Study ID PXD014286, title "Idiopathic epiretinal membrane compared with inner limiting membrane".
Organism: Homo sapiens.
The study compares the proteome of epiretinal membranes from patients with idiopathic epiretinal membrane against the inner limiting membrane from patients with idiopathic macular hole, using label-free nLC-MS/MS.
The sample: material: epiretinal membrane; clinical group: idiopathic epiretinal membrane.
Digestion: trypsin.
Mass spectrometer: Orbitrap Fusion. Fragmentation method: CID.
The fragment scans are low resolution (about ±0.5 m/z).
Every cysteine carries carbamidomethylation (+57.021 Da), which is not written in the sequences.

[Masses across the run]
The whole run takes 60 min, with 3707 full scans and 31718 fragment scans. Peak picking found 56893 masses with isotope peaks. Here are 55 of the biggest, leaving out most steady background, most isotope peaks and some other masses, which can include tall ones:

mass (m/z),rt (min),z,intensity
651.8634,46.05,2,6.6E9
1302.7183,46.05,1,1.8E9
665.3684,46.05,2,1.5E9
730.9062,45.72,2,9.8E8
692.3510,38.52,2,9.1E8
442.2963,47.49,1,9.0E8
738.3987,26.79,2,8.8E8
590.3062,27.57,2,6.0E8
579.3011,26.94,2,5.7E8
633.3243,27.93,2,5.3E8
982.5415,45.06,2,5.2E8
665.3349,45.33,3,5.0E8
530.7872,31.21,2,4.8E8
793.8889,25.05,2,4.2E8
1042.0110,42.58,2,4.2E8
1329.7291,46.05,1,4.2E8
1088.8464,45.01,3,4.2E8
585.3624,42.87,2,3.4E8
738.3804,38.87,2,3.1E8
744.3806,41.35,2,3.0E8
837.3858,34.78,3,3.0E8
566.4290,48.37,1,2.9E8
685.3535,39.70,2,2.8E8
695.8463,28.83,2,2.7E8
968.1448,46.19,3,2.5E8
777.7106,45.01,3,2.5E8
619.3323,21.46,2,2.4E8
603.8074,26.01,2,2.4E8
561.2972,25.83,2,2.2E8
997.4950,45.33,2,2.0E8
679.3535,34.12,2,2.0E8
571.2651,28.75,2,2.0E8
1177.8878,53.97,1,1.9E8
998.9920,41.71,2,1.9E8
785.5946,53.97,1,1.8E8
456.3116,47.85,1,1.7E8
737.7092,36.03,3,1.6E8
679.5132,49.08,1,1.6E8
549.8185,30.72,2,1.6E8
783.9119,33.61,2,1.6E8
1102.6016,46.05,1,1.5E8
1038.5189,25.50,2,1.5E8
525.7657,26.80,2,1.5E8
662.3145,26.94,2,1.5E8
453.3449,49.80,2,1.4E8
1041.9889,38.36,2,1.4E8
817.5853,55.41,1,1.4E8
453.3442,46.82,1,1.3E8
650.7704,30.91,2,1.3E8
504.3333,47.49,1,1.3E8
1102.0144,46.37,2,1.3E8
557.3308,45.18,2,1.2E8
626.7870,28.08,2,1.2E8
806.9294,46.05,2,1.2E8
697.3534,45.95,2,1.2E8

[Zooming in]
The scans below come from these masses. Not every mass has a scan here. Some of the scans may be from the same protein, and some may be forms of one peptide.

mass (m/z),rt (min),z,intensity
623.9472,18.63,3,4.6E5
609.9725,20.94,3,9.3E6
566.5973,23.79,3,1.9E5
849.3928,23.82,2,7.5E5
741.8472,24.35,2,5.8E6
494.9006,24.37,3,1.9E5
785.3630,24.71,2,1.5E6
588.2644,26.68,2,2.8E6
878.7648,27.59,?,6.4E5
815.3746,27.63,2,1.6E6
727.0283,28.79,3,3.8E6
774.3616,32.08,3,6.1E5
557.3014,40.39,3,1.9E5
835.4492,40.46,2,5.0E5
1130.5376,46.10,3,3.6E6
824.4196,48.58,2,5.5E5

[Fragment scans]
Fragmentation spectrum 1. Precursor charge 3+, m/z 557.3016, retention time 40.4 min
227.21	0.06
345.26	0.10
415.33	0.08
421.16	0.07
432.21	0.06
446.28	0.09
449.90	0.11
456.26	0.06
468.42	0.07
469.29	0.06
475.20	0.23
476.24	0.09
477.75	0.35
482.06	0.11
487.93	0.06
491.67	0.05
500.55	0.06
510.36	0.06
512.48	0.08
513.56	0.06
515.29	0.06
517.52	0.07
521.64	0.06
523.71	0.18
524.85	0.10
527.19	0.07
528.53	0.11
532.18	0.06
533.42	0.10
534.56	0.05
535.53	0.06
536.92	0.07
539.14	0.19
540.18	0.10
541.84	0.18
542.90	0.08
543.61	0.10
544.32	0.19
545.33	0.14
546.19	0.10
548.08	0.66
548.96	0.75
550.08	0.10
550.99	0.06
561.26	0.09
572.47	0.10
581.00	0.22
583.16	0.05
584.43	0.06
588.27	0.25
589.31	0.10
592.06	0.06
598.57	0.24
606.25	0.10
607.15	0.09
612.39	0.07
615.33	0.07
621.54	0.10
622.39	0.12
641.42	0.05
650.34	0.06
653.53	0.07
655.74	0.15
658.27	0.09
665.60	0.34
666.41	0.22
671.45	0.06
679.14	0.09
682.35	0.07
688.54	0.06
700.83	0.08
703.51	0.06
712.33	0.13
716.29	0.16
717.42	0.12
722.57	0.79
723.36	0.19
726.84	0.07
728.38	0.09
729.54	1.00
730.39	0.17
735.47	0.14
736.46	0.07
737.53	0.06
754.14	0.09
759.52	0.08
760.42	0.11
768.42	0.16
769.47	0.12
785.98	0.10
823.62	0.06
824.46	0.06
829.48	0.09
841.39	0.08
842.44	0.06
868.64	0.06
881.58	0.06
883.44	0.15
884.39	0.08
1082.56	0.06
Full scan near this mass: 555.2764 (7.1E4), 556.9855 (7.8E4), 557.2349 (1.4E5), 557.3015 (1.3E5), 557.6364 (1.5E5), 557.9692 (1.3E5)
Assignments:
415.33	y7(2+)
475.20	y4
476.24	y4 isotope
477.75	b9(2+)
528.53	y9(2+)
541.84	b10(2+)
588.27	y5
589.31	y5 isotope
598.57	b11(2+)
615.33	b6
655.74	b12(2+)
716.29	y6
728.38	b7
735.47	y13(2+)
829.48	y7
841.39	b8
1082.56	b10
Match: TVDNANILLQIDNAR
How sure: 0.90

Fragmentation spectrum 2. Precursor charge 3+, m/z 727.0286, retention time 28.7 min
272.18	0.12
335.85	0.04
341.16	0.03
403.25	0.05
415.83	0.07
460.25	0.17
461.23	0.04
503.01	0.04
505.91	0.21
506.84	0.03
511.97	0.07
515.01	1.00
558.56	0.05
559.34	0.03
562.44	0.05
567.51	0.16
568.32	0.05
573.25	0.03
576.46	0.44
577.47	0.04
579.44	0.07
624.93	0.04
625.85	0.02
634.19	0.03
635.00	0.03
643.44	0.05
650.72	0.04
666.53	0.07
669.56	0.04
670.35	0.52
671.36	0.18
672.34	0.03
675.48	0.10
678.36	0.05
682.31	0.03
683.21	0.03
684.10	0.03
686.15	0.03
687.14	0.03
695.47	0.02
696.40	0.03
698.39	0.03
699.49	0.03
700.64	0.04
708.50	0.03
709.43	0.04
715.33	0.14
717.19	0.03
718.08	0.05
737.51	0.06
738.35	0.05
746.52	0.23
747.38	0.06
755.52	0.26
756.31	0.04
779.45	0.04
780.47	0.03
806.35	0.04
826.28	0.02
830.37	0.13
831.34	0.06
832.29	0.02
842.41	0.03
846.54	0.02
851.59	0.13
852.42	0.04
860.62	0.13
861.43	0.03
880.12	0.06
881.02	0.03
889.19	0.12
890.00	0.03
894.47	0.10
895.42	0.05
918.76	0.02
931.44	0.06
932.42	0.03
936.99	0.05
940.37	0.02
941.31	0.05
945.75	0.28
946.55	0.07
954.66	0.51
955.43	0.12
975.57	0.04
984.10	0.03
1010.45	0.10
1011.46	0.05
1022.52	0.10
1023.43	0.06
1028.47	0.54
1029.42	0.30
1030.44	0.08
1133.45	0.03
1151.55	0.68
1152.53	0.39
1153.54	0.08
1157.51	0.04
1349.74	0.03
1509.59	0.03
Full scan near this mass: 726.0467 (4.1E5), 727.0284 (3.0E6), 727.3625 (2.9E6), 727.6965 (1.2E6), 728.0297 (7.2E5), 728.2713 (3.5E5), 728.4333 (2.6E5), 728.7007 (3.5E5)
Assignments:
272.18	y2
403.25	y3
460.25	y4
461.23	y4 isotope
505.91	y9-H2O(2+)
515.01	y9(2+)
567.51	b10-H2O(2+)
573.25	y5
576.46	b10(2+)
579.44	y10(2+)
624.93	b11(2+)
643.44	y11(2+)
670.35	y6
671.36	y6 isotope
675.48	b12(2+)
678.36	b6
746.52	b13-H2O(2+)
755.52	b13(2+)
779.45	b7
780.47	b7 isotope
830.37	y7
831.34	y7 isotope
851.59	b15-H2O(2+)
860.62	b15(2+)
889.19	b16(2+)
894.47	b8
895.42	b8 isotope
931.44	y8
932.42	y8 isotope
945.75	b17-H2O(2+) or b17-NH3(2+)
954.66	b17(2+)
984.10	y17(2+)
1010.45	y9-H2O
1022.52	b9
1023.43	b9 isotope
1028.47	y9
1029.42	y9 isotope
1151.55	b10
1152.53	b10 isotope
1157.51	y10
1349.74	b12
Match: LVLHSQTDQEPTCPLGMPR
How sure: 0.99

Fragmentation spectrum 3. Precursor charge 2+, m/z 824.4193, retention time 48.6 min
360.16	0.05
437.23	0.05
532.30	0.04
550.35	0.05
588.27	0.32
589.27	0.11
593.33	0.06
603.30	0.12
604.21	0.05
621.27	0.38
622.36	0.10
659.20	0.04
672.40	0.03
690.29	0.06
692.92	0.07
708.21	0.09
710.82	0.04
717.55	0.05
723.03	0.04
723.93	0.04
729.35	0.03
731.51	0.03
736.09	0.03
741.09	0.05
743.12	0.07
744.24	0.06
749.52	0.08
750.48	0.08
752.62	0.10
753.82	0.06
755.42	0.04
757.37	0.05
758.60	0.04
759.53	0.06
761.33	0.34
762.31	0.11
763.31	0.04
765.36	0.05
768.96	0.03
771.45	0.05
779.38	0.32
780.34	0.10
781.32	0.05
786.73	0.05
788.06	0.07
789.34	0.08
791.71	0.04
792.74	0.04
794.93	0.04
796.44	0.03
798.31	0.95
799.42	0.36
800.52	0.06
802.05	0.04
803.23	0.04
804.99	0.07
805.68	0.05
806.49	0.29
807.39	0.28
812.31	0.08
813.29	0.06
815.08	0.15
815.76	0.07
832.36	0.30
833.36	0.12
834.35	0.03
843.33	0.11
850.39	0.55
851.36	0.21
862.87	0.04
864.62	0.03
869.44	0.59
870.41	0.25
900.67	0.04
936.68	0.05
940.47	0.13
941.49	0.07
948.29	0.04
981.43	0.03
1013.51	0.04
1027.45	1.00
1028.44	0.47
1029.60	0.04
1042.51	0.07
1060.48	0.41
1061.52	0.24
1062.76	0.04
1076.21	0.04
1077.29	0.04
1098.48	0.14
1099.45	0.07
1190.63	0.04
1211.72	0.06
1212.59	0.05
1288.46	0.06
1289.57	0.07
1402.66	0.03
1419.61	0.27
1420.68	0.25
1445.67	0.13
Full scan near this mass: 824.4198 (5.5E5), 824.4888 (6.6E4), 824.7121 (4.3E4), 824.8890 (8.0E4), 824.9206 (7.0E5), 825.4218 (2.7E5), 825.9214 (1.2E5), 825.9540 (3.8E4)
Assignments:
360.16	y3
437.23	b3
532.30	b4-H2O
550.35	b4
588.27	y5
589.27	y5 isotope
593.33	a5
603.30	b5-H2O
604.21	b5-H2O isotope
621.27	b5
622.36	b5 isotope
690.29	b6-H2O
708.21	b6
761.33	b7-H2O
762.31	b7-H2O isotope
779.38	b7
780.34	b7 isotope
798.31	y7
799.42	y7 isotope
832.36	b8-H2O
833.36	b8-H2O isotope
850.39	b8
851.36	b8 isotope
869.44	y8
870.41	y8 isotope
940.47	y9
941.49	y9 isotope
1027.45	y10
1028.44	y10 isotope
1042.51	b10-H2O
1060.48	b10
1061.52	b10 isotope
1098.48	y11
1099.45	y11 isotope
1419.61	b13
1420.68	b13 isotope
Match: SYWLASAAPLPMMPL
How sure: 0.99

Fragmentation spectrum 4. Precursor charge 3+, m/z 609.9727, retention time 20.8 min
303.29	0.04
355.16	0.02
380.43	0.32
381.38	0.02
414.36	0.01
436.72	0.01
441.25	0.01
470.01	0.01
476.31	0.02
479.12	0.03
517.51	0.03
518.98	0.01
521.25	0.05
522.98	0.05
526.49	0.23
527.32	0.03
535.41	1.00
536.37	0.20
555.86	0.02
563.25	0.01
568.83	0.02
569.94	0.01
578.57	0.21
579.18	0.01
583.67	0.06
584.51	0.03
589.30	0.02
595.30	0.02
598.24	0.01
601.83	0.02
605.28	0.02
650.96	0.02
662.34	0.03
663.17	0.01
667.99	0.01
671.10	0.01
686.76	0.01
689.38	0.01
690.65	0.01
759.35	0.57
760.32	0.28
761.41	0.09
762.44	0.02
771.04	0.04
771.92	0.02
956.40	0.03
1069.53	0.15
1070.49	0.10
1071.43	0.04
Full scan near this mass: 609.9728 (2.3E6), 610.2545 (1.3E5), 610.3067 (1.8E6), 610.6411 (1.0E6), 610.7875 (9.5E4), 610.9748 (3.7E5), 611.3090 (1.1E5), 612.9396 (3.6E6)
Assignments:
303.29	y5(2+)
380.43	y7(2+)
526.49	b11-H2O(2+)
535.41	b11(2+)
578.57	y11-H2O(2+)
583.67	b12(2+)
605.28	y5
662.34	y6
663.17	y6 isotope
759.35	y7
760.32	y7 isotope
956.40	b10
1069.53	b11
1070.49	b11 isotope
Match: GRP[Oxidation]GTP[Oxidation]GTAEIPGP[Oxidation]P[Oxidation]GFR
How sure: 0.30

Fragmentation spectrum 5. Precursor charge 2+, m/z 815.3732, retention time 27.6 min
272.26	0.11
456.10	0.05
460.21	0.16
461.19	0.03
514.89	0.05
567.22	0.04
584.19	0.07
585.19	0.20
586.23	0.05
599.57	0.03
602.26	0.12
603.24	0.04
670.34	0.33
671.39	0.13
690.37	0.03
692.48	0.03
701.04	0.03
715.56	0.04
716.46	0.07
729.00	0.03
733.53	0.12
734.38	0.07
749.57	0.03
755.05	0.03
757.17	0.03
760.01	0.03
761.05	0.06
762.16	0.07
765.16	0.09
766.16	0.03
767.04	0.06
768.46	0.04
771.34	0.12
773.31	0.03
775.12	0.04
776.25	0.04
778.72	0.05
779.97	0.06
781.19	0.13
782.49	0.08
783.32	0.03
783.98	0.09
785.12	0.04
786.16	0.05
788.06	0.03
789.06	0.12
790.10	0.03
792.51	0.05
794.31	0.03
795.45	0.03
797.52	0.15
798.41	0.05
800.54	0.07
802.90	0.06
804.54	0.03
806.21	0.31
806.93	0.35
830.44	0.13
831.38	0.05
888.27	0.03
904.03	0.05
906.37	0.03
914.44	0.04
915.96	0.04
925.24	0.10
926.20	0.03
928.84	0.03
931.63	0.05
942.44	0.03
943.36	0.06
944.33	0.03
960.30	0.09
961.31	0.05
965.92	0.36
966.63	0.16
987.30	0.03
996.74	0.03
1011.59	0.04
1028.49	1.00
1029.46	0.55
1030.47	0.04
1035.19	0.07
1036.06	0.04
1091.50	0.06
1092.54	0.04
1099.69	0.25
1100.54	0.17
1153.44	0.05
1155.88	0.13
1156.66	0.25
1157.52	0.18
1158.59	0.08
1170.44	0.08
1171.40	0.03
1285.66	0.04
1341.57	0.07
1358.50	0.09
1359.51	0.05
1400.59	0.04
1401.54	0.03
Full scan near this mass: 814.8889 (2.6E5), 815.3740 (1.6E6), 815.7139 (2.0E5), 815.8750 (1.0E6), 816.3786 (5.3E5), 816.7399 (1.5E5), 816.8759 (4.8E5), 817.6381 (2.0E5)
Relative to scan 2, this peptide measures about 549.33 Da lighter. The peaks in common include that scan's y2, y4, y6, y7, y9 and y10. Moved by the same mass: scan 2's b10 to 602.26 (b5 here).
Assignments:
272.26	y2
456.10	b4-NH3
460.21	y4
461.19	y4 isotope
584.19	b5-H2O
585.19	b5-NH3
586.23	b5-NH3 isotope
602.26	b5
603.24	b5 isotope
670.34	y6
671.39	y6 isotope
806.21	prec-H2O(2+)
830.44	y7
831.38	y7 isotope
914.44	y8-NH3
942.44	b8-H2O
943.36	b8-NH3
944.33	b8-NH3 isotope
960.30	b8
961.31	b8 isotope
1028.49	y9
1029.46	y9 isotope
1153.44	b10-NH3
1157.52	y10
1158.59	y10 isotope
1170.44	b10
1171.40	b10 isotope
1285.66	y11
1341.57	b12-NH3
1358.50	b12
1359.51	b12 isotope
1400.59	y12
1401.54	y12 isotope
Match: QTDQEPTCPLGMPR
How sure: 0.99

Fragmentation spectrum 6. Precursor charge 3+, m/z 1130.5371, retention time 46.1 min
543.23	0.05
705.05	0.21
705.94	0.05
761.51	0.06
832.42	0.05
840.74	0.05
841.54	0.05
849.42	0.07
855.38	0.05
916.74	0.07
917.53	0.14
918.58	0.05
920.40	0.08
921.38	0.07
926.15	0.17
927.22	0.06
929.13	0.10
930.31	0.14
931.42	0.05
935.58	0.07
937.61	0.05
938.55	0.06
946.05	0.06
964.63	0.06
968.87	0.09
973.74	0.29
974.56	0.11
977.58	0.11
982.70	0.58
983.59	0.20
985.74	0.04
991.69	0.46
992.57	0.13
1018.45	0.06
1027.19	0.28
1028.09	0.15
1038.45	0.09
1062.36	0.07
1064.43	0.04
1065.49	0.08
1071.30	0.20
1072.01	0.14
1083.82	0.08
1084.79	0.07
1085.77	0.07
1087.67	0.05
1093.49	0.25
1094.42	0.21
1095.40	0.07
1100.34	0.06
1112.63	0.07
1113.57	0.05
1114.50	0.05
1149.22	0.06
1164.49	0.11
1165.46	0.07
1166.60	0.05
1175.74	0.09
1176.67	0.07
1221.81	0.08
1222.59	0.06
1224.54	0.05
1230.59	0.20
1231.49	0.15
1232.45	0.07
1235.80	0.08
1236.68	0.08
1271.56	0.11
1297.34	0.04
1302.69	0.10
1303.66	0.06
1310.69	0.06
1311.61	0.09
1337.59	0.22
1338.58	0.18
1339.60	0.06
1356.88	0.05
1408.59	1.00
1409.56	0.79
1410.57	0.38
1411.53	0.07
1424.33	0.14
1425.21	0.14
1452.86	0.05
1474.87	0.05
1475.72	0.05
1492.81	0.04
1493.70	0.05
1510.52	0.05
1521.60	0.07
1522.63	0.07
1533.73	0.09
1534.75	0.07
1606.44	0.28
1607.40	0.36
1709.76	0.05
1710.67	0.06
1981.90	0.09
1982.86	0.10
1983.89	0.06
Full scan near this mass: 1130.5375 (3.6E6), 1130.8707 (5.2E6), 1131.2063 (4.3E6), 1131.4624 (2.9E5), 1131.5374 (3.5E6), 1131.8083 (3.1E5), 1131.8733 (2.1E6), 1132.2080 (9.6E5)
Assignments:
543.23	y4
705.05	y11(2+)
761.51	y12(2+)
849.42	b8
855.38	y14(2+)
920.40	b9
926.15	b18-H2O(2+)
929.13	y15(2+)
930.31	y7
931.42	y7 isotope
977.58	b10
982.70	b19-H2O(2+)
991.69	b19(2+)
1027.19	y17(2+)
1038.45	b28(3+)
1064.43	b11
1071.30	b29(3+)
1083.82	y18(2+)
1093.49	y8
1094.42	y8 isotope
1149.22	b22(2+)
1164.49	y9
1165.46	y9 isotope
1224.54	b12
1230.59	b23(2+)
1235.80	y21(2+)
1271.56	y22(2+)
1310.69	b24(2+)
1311.61	y10
1337.59	b13
1338.58	b13 isotope
1408.59	y11
1409.56	y11 isotope
1424.33	b26(2+)
1492.81	b27(2+)
1521.60	y12
1522.63	y12 isotope
1533.73	b15
1534.75	b15 isotope
1606.44	b29(2+)
1709.76	y14
1710.67	y14 isotope
1981.90	b19
1982.86	b19 isotope
Match: AHNQDLGLAGSCLPVFSTLPFAYCNIHQVC
How sure: 0.99

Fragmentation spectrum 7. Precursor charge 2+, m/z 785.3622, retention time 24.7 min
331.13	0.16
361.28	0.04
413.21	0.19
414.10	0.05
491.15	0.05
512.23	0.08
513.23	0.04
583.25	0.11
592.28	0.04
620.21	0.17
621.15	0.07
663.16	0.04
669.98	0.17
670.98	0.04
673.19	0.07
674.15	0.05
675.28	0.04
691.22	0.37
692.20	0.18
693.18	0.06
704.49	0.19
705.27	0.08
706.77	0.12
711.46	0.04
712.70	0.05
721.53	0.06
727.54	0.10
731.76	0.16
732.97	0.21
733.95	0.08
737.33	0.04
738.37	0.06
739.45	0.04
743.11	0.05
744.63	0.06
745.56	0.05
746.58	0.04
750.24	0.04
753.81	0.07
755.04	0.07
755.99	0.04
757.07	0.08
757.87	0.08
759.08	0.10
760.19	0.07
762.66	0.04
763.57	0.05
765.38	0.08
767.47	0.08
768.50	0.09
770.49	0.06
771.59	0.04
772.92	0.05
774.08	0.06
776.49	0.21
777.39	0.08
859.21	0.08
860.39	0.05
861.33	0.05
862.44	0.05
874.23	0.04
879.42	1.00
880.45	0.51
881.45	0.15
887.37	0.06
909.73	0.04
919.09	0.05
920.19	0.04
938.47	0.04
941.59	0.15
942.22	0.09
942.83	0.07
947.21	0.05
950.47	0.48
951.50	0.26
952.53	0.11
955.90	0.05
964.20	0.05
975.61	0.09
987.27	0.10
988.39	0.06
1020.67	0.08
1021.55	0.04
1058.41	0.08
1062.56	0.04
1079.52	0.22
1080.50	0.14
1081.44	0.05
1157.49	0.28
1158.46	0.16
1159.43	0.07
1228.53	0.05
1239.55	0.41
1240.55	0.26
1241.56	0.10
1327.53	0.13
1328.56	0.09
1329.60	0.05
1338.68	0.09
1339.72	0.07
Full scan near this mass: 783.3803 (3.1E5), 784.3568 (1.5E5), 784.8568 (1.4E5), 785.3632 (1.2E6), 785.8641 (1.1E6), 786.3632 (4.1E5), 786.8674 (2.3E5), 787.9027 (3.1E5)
Assignments:
331.13	b3
413.21	y4
414.10	y4 isotope
491.15	b4
512.23	y5
583.25	y6
592.28	a5
620.21	b5
621.15	b5 isotope
663.16	a6
669.98	y13(2+)
673.19	b6-H2O
691.22	b6
692.20	b6 isotope
732.97	b14(2+)
765.38	y8-NH3
776.49	prec-H2O(2+)
879.42	y9
880.45	y9 isotope
950.47	y10
951.50	y10 isotope
987.27	b9
988.39	b9 isotope
1058.41	b10
1062.56	y11-NH3
1079.52	y11
1080.50	y11 isotope
1157.49	b11
1158.46	b11 isotope
1228.53	b12
1239.55	y12
1240.55	y12 isotope
1327.53	b13
1328.56	b13 isotope
1338.68	y13
1339.72	y13 isotope
Match: CAVCEAPAQAVAVHS
How sure: 0.99

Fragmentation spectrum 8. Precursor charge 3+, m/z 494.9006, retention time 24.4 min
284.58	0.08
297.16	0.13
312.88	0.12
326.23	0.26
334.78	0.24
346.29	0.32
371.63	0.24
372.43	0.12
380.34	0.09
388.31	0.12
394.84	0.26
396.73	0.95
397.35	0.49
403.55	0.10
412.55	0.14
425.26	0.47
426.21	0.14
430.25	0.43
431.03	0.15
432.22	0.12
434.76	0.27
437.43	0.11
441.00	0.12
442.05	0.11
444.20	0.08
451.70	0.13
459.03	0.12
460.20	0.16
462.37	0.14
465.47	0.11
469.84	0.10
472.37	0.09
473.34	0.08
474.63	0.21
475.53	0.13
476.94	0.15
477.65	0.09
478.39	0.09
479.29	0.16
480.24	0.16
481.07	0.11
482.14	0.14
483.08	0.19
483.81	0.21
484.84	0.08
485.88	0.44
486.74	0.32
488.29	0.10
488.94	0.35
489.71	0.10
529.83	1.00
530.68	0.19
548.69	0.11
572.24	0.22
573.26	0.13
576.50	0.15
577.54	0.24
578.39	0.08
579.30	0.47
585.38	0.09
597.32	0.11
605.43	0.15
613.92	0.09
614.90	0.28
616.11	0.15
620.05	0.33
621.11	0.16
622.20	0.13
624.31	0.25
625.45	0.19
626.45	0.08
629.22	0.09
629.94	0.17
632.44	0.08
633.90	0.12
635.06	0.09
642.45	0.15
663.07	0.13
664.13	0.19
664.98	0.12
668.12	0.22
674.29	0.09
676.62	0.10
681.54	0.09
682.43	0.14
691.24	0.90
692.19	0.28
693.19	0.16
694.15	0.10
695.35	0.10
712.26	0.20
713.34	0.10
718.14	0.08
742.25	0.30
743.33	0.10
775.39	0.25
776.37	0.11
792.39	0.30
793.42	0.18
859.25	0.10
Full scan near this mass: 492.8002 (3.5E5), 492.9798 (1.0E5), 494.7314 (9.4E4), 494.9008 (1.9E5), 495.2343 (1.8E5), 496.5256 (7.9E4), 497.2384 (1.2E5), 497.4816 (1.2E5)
Compared with scan 7, this peptide measures about 87.03 Da lighter. Recurring here: that scan's b5 and b6. Moved by the same mass: that scan's y4 to 326.23 (y3 here), y5 to 425.26 (y4 here), y9 to 792.39 (y8 here).
Assignments:
326.23	y3
394.84	b7(2+)
396.73	y8(2+)
425.26	y4
426.21	y4 isotope
430.25	b8(2+)
488.94	prec-H2O(3+)
529.83	b10(2+)
579.30	b11(2+)
614.90	b12(2+)
620.05	b5
621.11	b5 isotope
624.31	y6
691.24	b6
692.19	b6 isotope
792.39	y8
793.42	y8 isotope
859.25	b8
Match: CAVCEAPAQAVAVH
How sure: 0.99

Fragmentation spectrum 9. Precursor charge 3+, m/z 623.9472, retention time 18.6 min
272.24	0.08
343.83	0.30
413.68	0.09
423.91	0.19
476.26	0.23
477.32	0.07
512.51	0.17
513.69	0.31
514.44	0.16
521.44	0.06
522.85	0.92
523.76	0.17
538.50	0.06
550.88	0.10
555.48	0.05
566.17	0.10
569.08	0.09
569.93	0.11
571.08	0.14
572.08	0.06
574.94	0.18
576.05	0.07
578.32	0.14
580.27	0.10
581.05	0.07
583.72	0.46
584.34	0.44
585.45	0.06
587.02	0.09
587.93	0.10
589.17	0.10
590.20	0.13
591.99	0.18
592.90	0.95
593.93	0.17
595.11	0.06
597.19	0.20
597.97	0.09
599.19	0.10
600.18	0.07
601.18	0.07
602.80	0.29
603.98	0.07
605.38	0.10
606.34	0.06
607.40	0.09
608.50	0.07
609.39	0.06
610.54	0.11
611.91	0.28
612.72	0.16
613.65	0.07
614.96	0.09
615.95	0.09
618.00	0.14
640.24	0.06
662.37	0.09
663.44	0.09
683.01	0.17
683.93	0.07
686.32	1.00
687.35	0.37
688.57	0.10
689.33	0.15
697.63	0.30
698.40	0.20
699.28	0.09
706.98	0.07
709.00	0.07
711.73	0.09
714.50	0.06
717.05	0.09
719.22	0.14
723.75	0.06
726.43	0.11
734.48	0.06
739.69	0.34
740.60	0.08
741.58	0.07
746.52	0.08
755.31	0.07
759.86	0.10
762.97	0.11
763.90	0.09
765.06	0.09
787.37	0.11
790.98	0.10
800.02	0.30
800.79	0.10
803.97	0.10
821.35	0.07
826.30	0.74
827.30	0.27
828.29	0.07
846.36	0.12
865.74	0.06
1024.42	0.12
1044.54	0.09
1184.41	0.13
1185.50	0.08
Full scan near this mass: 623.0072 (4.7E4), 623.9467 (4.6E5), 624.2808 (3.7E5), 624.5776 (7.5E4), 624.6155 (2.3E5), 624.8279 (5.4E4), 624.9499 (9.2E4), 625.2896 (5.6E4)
Assignments:
272.24	y2
343.83	y6(2+)
413.68	b7(2+)
423.91	y7(2+)
476.26	y4
477.32	y4 isotope
522.85	y9(2+)
569.08	b5
583.72	b10-H2O(2+)
589.17	y5
592.90	b10(2+)
618.00	prec-H2O(3+)
686.32	y6
687.35	y6 isotope
697.63	b12(2+)
709.00	y12(2+)
726.43	b13(2+)
800.02	b14(2+)
826.30	b7
827.30	b7 isotope
846.36	y7
1024.42	b9
1044.54	y9
1184.41	b10
1185.50	b10 isotope
Match: HSQTDQEPTCPLGM[Oxidation]PR
How sure: 0.95

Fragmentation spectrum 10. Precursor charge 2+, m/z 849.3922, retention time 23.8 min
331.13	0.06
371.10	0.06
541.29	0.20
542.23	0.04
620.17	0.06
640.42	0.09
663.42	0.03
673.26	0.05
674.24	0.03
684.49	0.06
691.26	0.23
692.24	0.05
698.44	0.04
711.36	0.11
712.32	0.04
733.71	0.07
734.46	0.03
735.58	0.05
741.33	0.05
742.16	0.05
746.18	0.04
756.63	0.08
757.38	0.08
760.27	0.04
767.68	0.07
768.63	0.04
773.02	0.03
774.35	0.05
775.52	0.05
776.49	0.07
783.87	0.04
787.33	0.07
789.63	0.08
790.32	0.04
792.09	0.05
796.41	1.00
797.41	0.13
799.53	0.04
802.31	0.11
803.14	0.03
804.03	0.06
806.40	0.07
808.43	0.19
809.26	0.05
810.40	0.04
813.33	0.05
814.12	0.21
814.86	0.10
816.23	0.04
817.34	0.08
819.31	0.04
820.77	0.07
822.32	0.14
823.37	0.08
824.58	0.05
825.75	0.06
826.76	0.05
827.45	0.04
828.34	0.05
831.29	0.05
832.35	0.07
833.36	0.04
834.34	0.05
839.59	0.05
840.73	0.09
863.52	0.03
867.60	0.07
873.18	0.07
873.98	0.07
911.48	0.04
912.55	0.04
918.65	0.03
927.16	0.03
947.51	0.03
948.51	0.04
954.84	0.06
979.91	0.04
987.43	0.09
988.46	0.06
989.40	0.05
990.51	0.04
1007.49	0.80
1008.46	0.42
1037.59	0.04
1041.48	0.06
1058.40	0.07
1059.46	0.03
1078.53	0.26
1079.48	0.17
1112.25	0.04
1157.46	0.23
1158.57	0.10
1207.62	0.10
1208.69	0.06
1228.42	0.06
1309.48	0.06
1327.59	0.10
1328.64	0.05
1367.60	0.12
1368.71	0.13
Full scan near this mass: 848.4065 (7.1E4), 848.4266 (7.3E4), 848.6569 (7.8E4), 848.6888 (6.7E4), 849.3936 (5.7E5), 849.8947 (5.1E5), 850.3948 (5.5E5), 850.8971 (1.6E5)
Compared with scan 7, this peptide measures about 128.06 Da heavier. Shared peaks include that scan's b3, b5, b6, b9, b10, b11 and b13. Shifted by that mass: that scan's y4 to 541.29 (y5 here), y5 to 640.42 (y6 here), y6 to 711.36 (y7 here), y9 to 1007.49 (y10 here), y10 to 1078.53 (y11 here).
Assignments:
331.13	b3
371.10	y3
541.29	y5
542.23	y5 isotope
620.17	b5
640.42	y6
673.26	b6-H2O
691.26	b6
692.24	b6 isotope
711.36	y7
712.32	y7 isotope
760.27	a7
822.32	y8-NH3
823.37	y8-NH3 isotope
831.29	a8
987.43	b9
988.46	b9 isotope
1007.49	y10
1008.46	y10 isotope
1041.48	b10-NH3
1058.40	b10
1059.46	b10 isotope
1078.53	y11
1079.48	y11 isotope
1157.46	b11
1158.57	b11 isotope
1207.62	y12
1208.69	y12 isotope
1327.59	b13
1328.64	b13 isotope
1367.60	y13
Match: CAVCEAPAQAVAVHSQ
How sure: 0.99

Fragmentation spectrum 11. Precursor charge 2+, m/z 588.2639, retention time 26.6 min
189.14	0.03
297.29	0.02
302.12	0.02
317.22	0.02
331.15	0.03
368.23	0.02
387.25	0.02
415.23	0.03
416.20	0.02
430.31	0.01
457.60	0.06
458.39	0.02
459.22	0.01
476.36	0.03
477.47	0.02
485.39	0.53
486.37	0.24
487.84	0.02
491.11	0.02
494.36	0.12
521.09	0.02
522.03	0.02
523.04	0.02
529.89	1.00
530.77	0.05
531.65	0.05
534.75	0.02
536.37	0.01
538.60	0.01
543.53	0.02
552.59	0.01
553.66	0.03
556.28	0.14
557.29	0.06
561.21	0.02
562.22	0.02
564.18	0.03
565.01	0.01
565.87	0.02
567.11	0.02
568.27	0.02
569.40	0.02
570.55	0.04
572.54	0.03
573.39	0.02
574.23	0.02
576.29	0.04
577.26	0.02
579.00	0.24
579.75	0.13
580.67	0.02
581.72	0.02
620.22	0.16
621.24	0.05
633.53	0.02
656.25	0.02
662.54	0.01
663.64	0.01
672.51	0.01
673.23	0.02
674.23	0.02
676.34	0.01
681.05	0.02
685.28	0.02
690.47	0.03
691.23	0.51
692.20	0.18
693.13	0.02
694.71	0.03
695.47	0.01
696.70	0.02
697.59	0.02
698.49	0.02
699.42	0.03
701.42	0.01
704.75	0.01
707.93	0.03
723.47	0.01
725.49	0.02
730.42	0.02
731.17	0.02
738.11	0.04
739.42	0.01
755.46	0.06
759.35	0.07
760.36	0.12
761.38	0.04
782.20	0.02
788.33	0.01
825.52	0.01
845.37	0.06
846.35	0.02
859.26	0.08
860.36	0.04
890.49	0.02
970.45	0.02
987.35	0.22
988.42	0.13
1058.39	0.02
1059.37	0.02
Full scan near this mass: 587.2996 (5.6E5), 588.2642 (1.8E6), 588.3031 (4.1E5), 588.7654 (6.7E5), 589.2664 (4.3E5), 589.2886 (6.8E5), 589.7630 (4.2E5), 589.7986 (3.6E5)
Compared with scan 8, the neutral mass is about 307.17 Da lighter. Recurring here: scan 8's b5, b6 and b8. Moved by the same mass: scan 8's y6 to 317.22 (y3 here), y8 to 485.39 (y5 here).
Assignments:
189.14	y2
317.22	y3
331.15	b3
485.39	y5
556.28	y6
557.29	y6 isotope
579.00	prec-H2O(2+)
620.22	b5
621.24	b5 isotope
685.28	y7
691.23	b6
692.20	b6 isotope
760.36	a7
845.37	y8
846.35	y8 isotope
859.26	b8
860.36	b8 isotope
987.35	b9
988.42	b9 isotope
1058.39	b10
Match: CAVCEAPAQAV
How sure: 0.99

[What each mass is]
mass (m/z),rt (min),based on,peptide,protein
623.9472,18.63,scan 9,HSQTDQEPTCPLGM[Oxidation]PR,COL4A4
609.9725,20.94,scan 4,GRP[Oxidation]GTP[Oxidation]GTAEIPGP[Oxidation]P[Oxidation]GFR (only a guess),"COL4A4, if the peptide is right"
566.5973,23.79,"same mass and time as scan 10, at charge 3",CAVCEAPAQAVAVHSQ,COL4A4
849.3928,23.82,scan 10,CAVCEAPAQAVAVHSQ,COL4A4
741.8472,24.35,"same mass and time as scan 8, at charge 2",CAVCEAPAQAVAVH,COL4A4
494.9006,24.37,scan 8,CAVCEAPAQAVAVH,COL4A4
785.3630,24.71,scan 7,CAVCEAPAQAVAVHS,COL4A4
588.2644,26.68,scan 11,CAVCEAPAQAV,COL4A4
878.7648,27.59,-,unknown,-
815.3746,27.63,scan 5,QTDQEPTCPLGMPR,COL4A4
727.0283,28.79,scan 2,LVLHSQTDQEPTCPLGMPR,COL4A4
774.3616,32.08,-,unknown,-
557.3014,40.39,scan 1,TVDNANILLQIDNAR,"KRT17 (or a close relative), a contaminant"
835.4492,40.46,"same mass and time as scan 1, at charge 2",TVDNANILLQIDNAR,"KRT17 (or a close relative), a contaminant"
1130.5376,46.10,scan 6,AHNQDLGLAGSCLPVFSTLPFAYCNIHQVC,COL4A4
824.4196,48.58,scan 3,SYWLASAAPLPMMPL,COL4A4

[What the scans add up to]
- Scans 2, 3, 5, 6, 7, 8, 9, 10 and 11: 9 peptides of Collagen alpha-4(IV) chain (COL4A4, P53420). These scans cover residues 1468-1486, 1502-1531, 1540-1554 and 1566-1581 of its 1690 residues. Scan 4 may belong here too.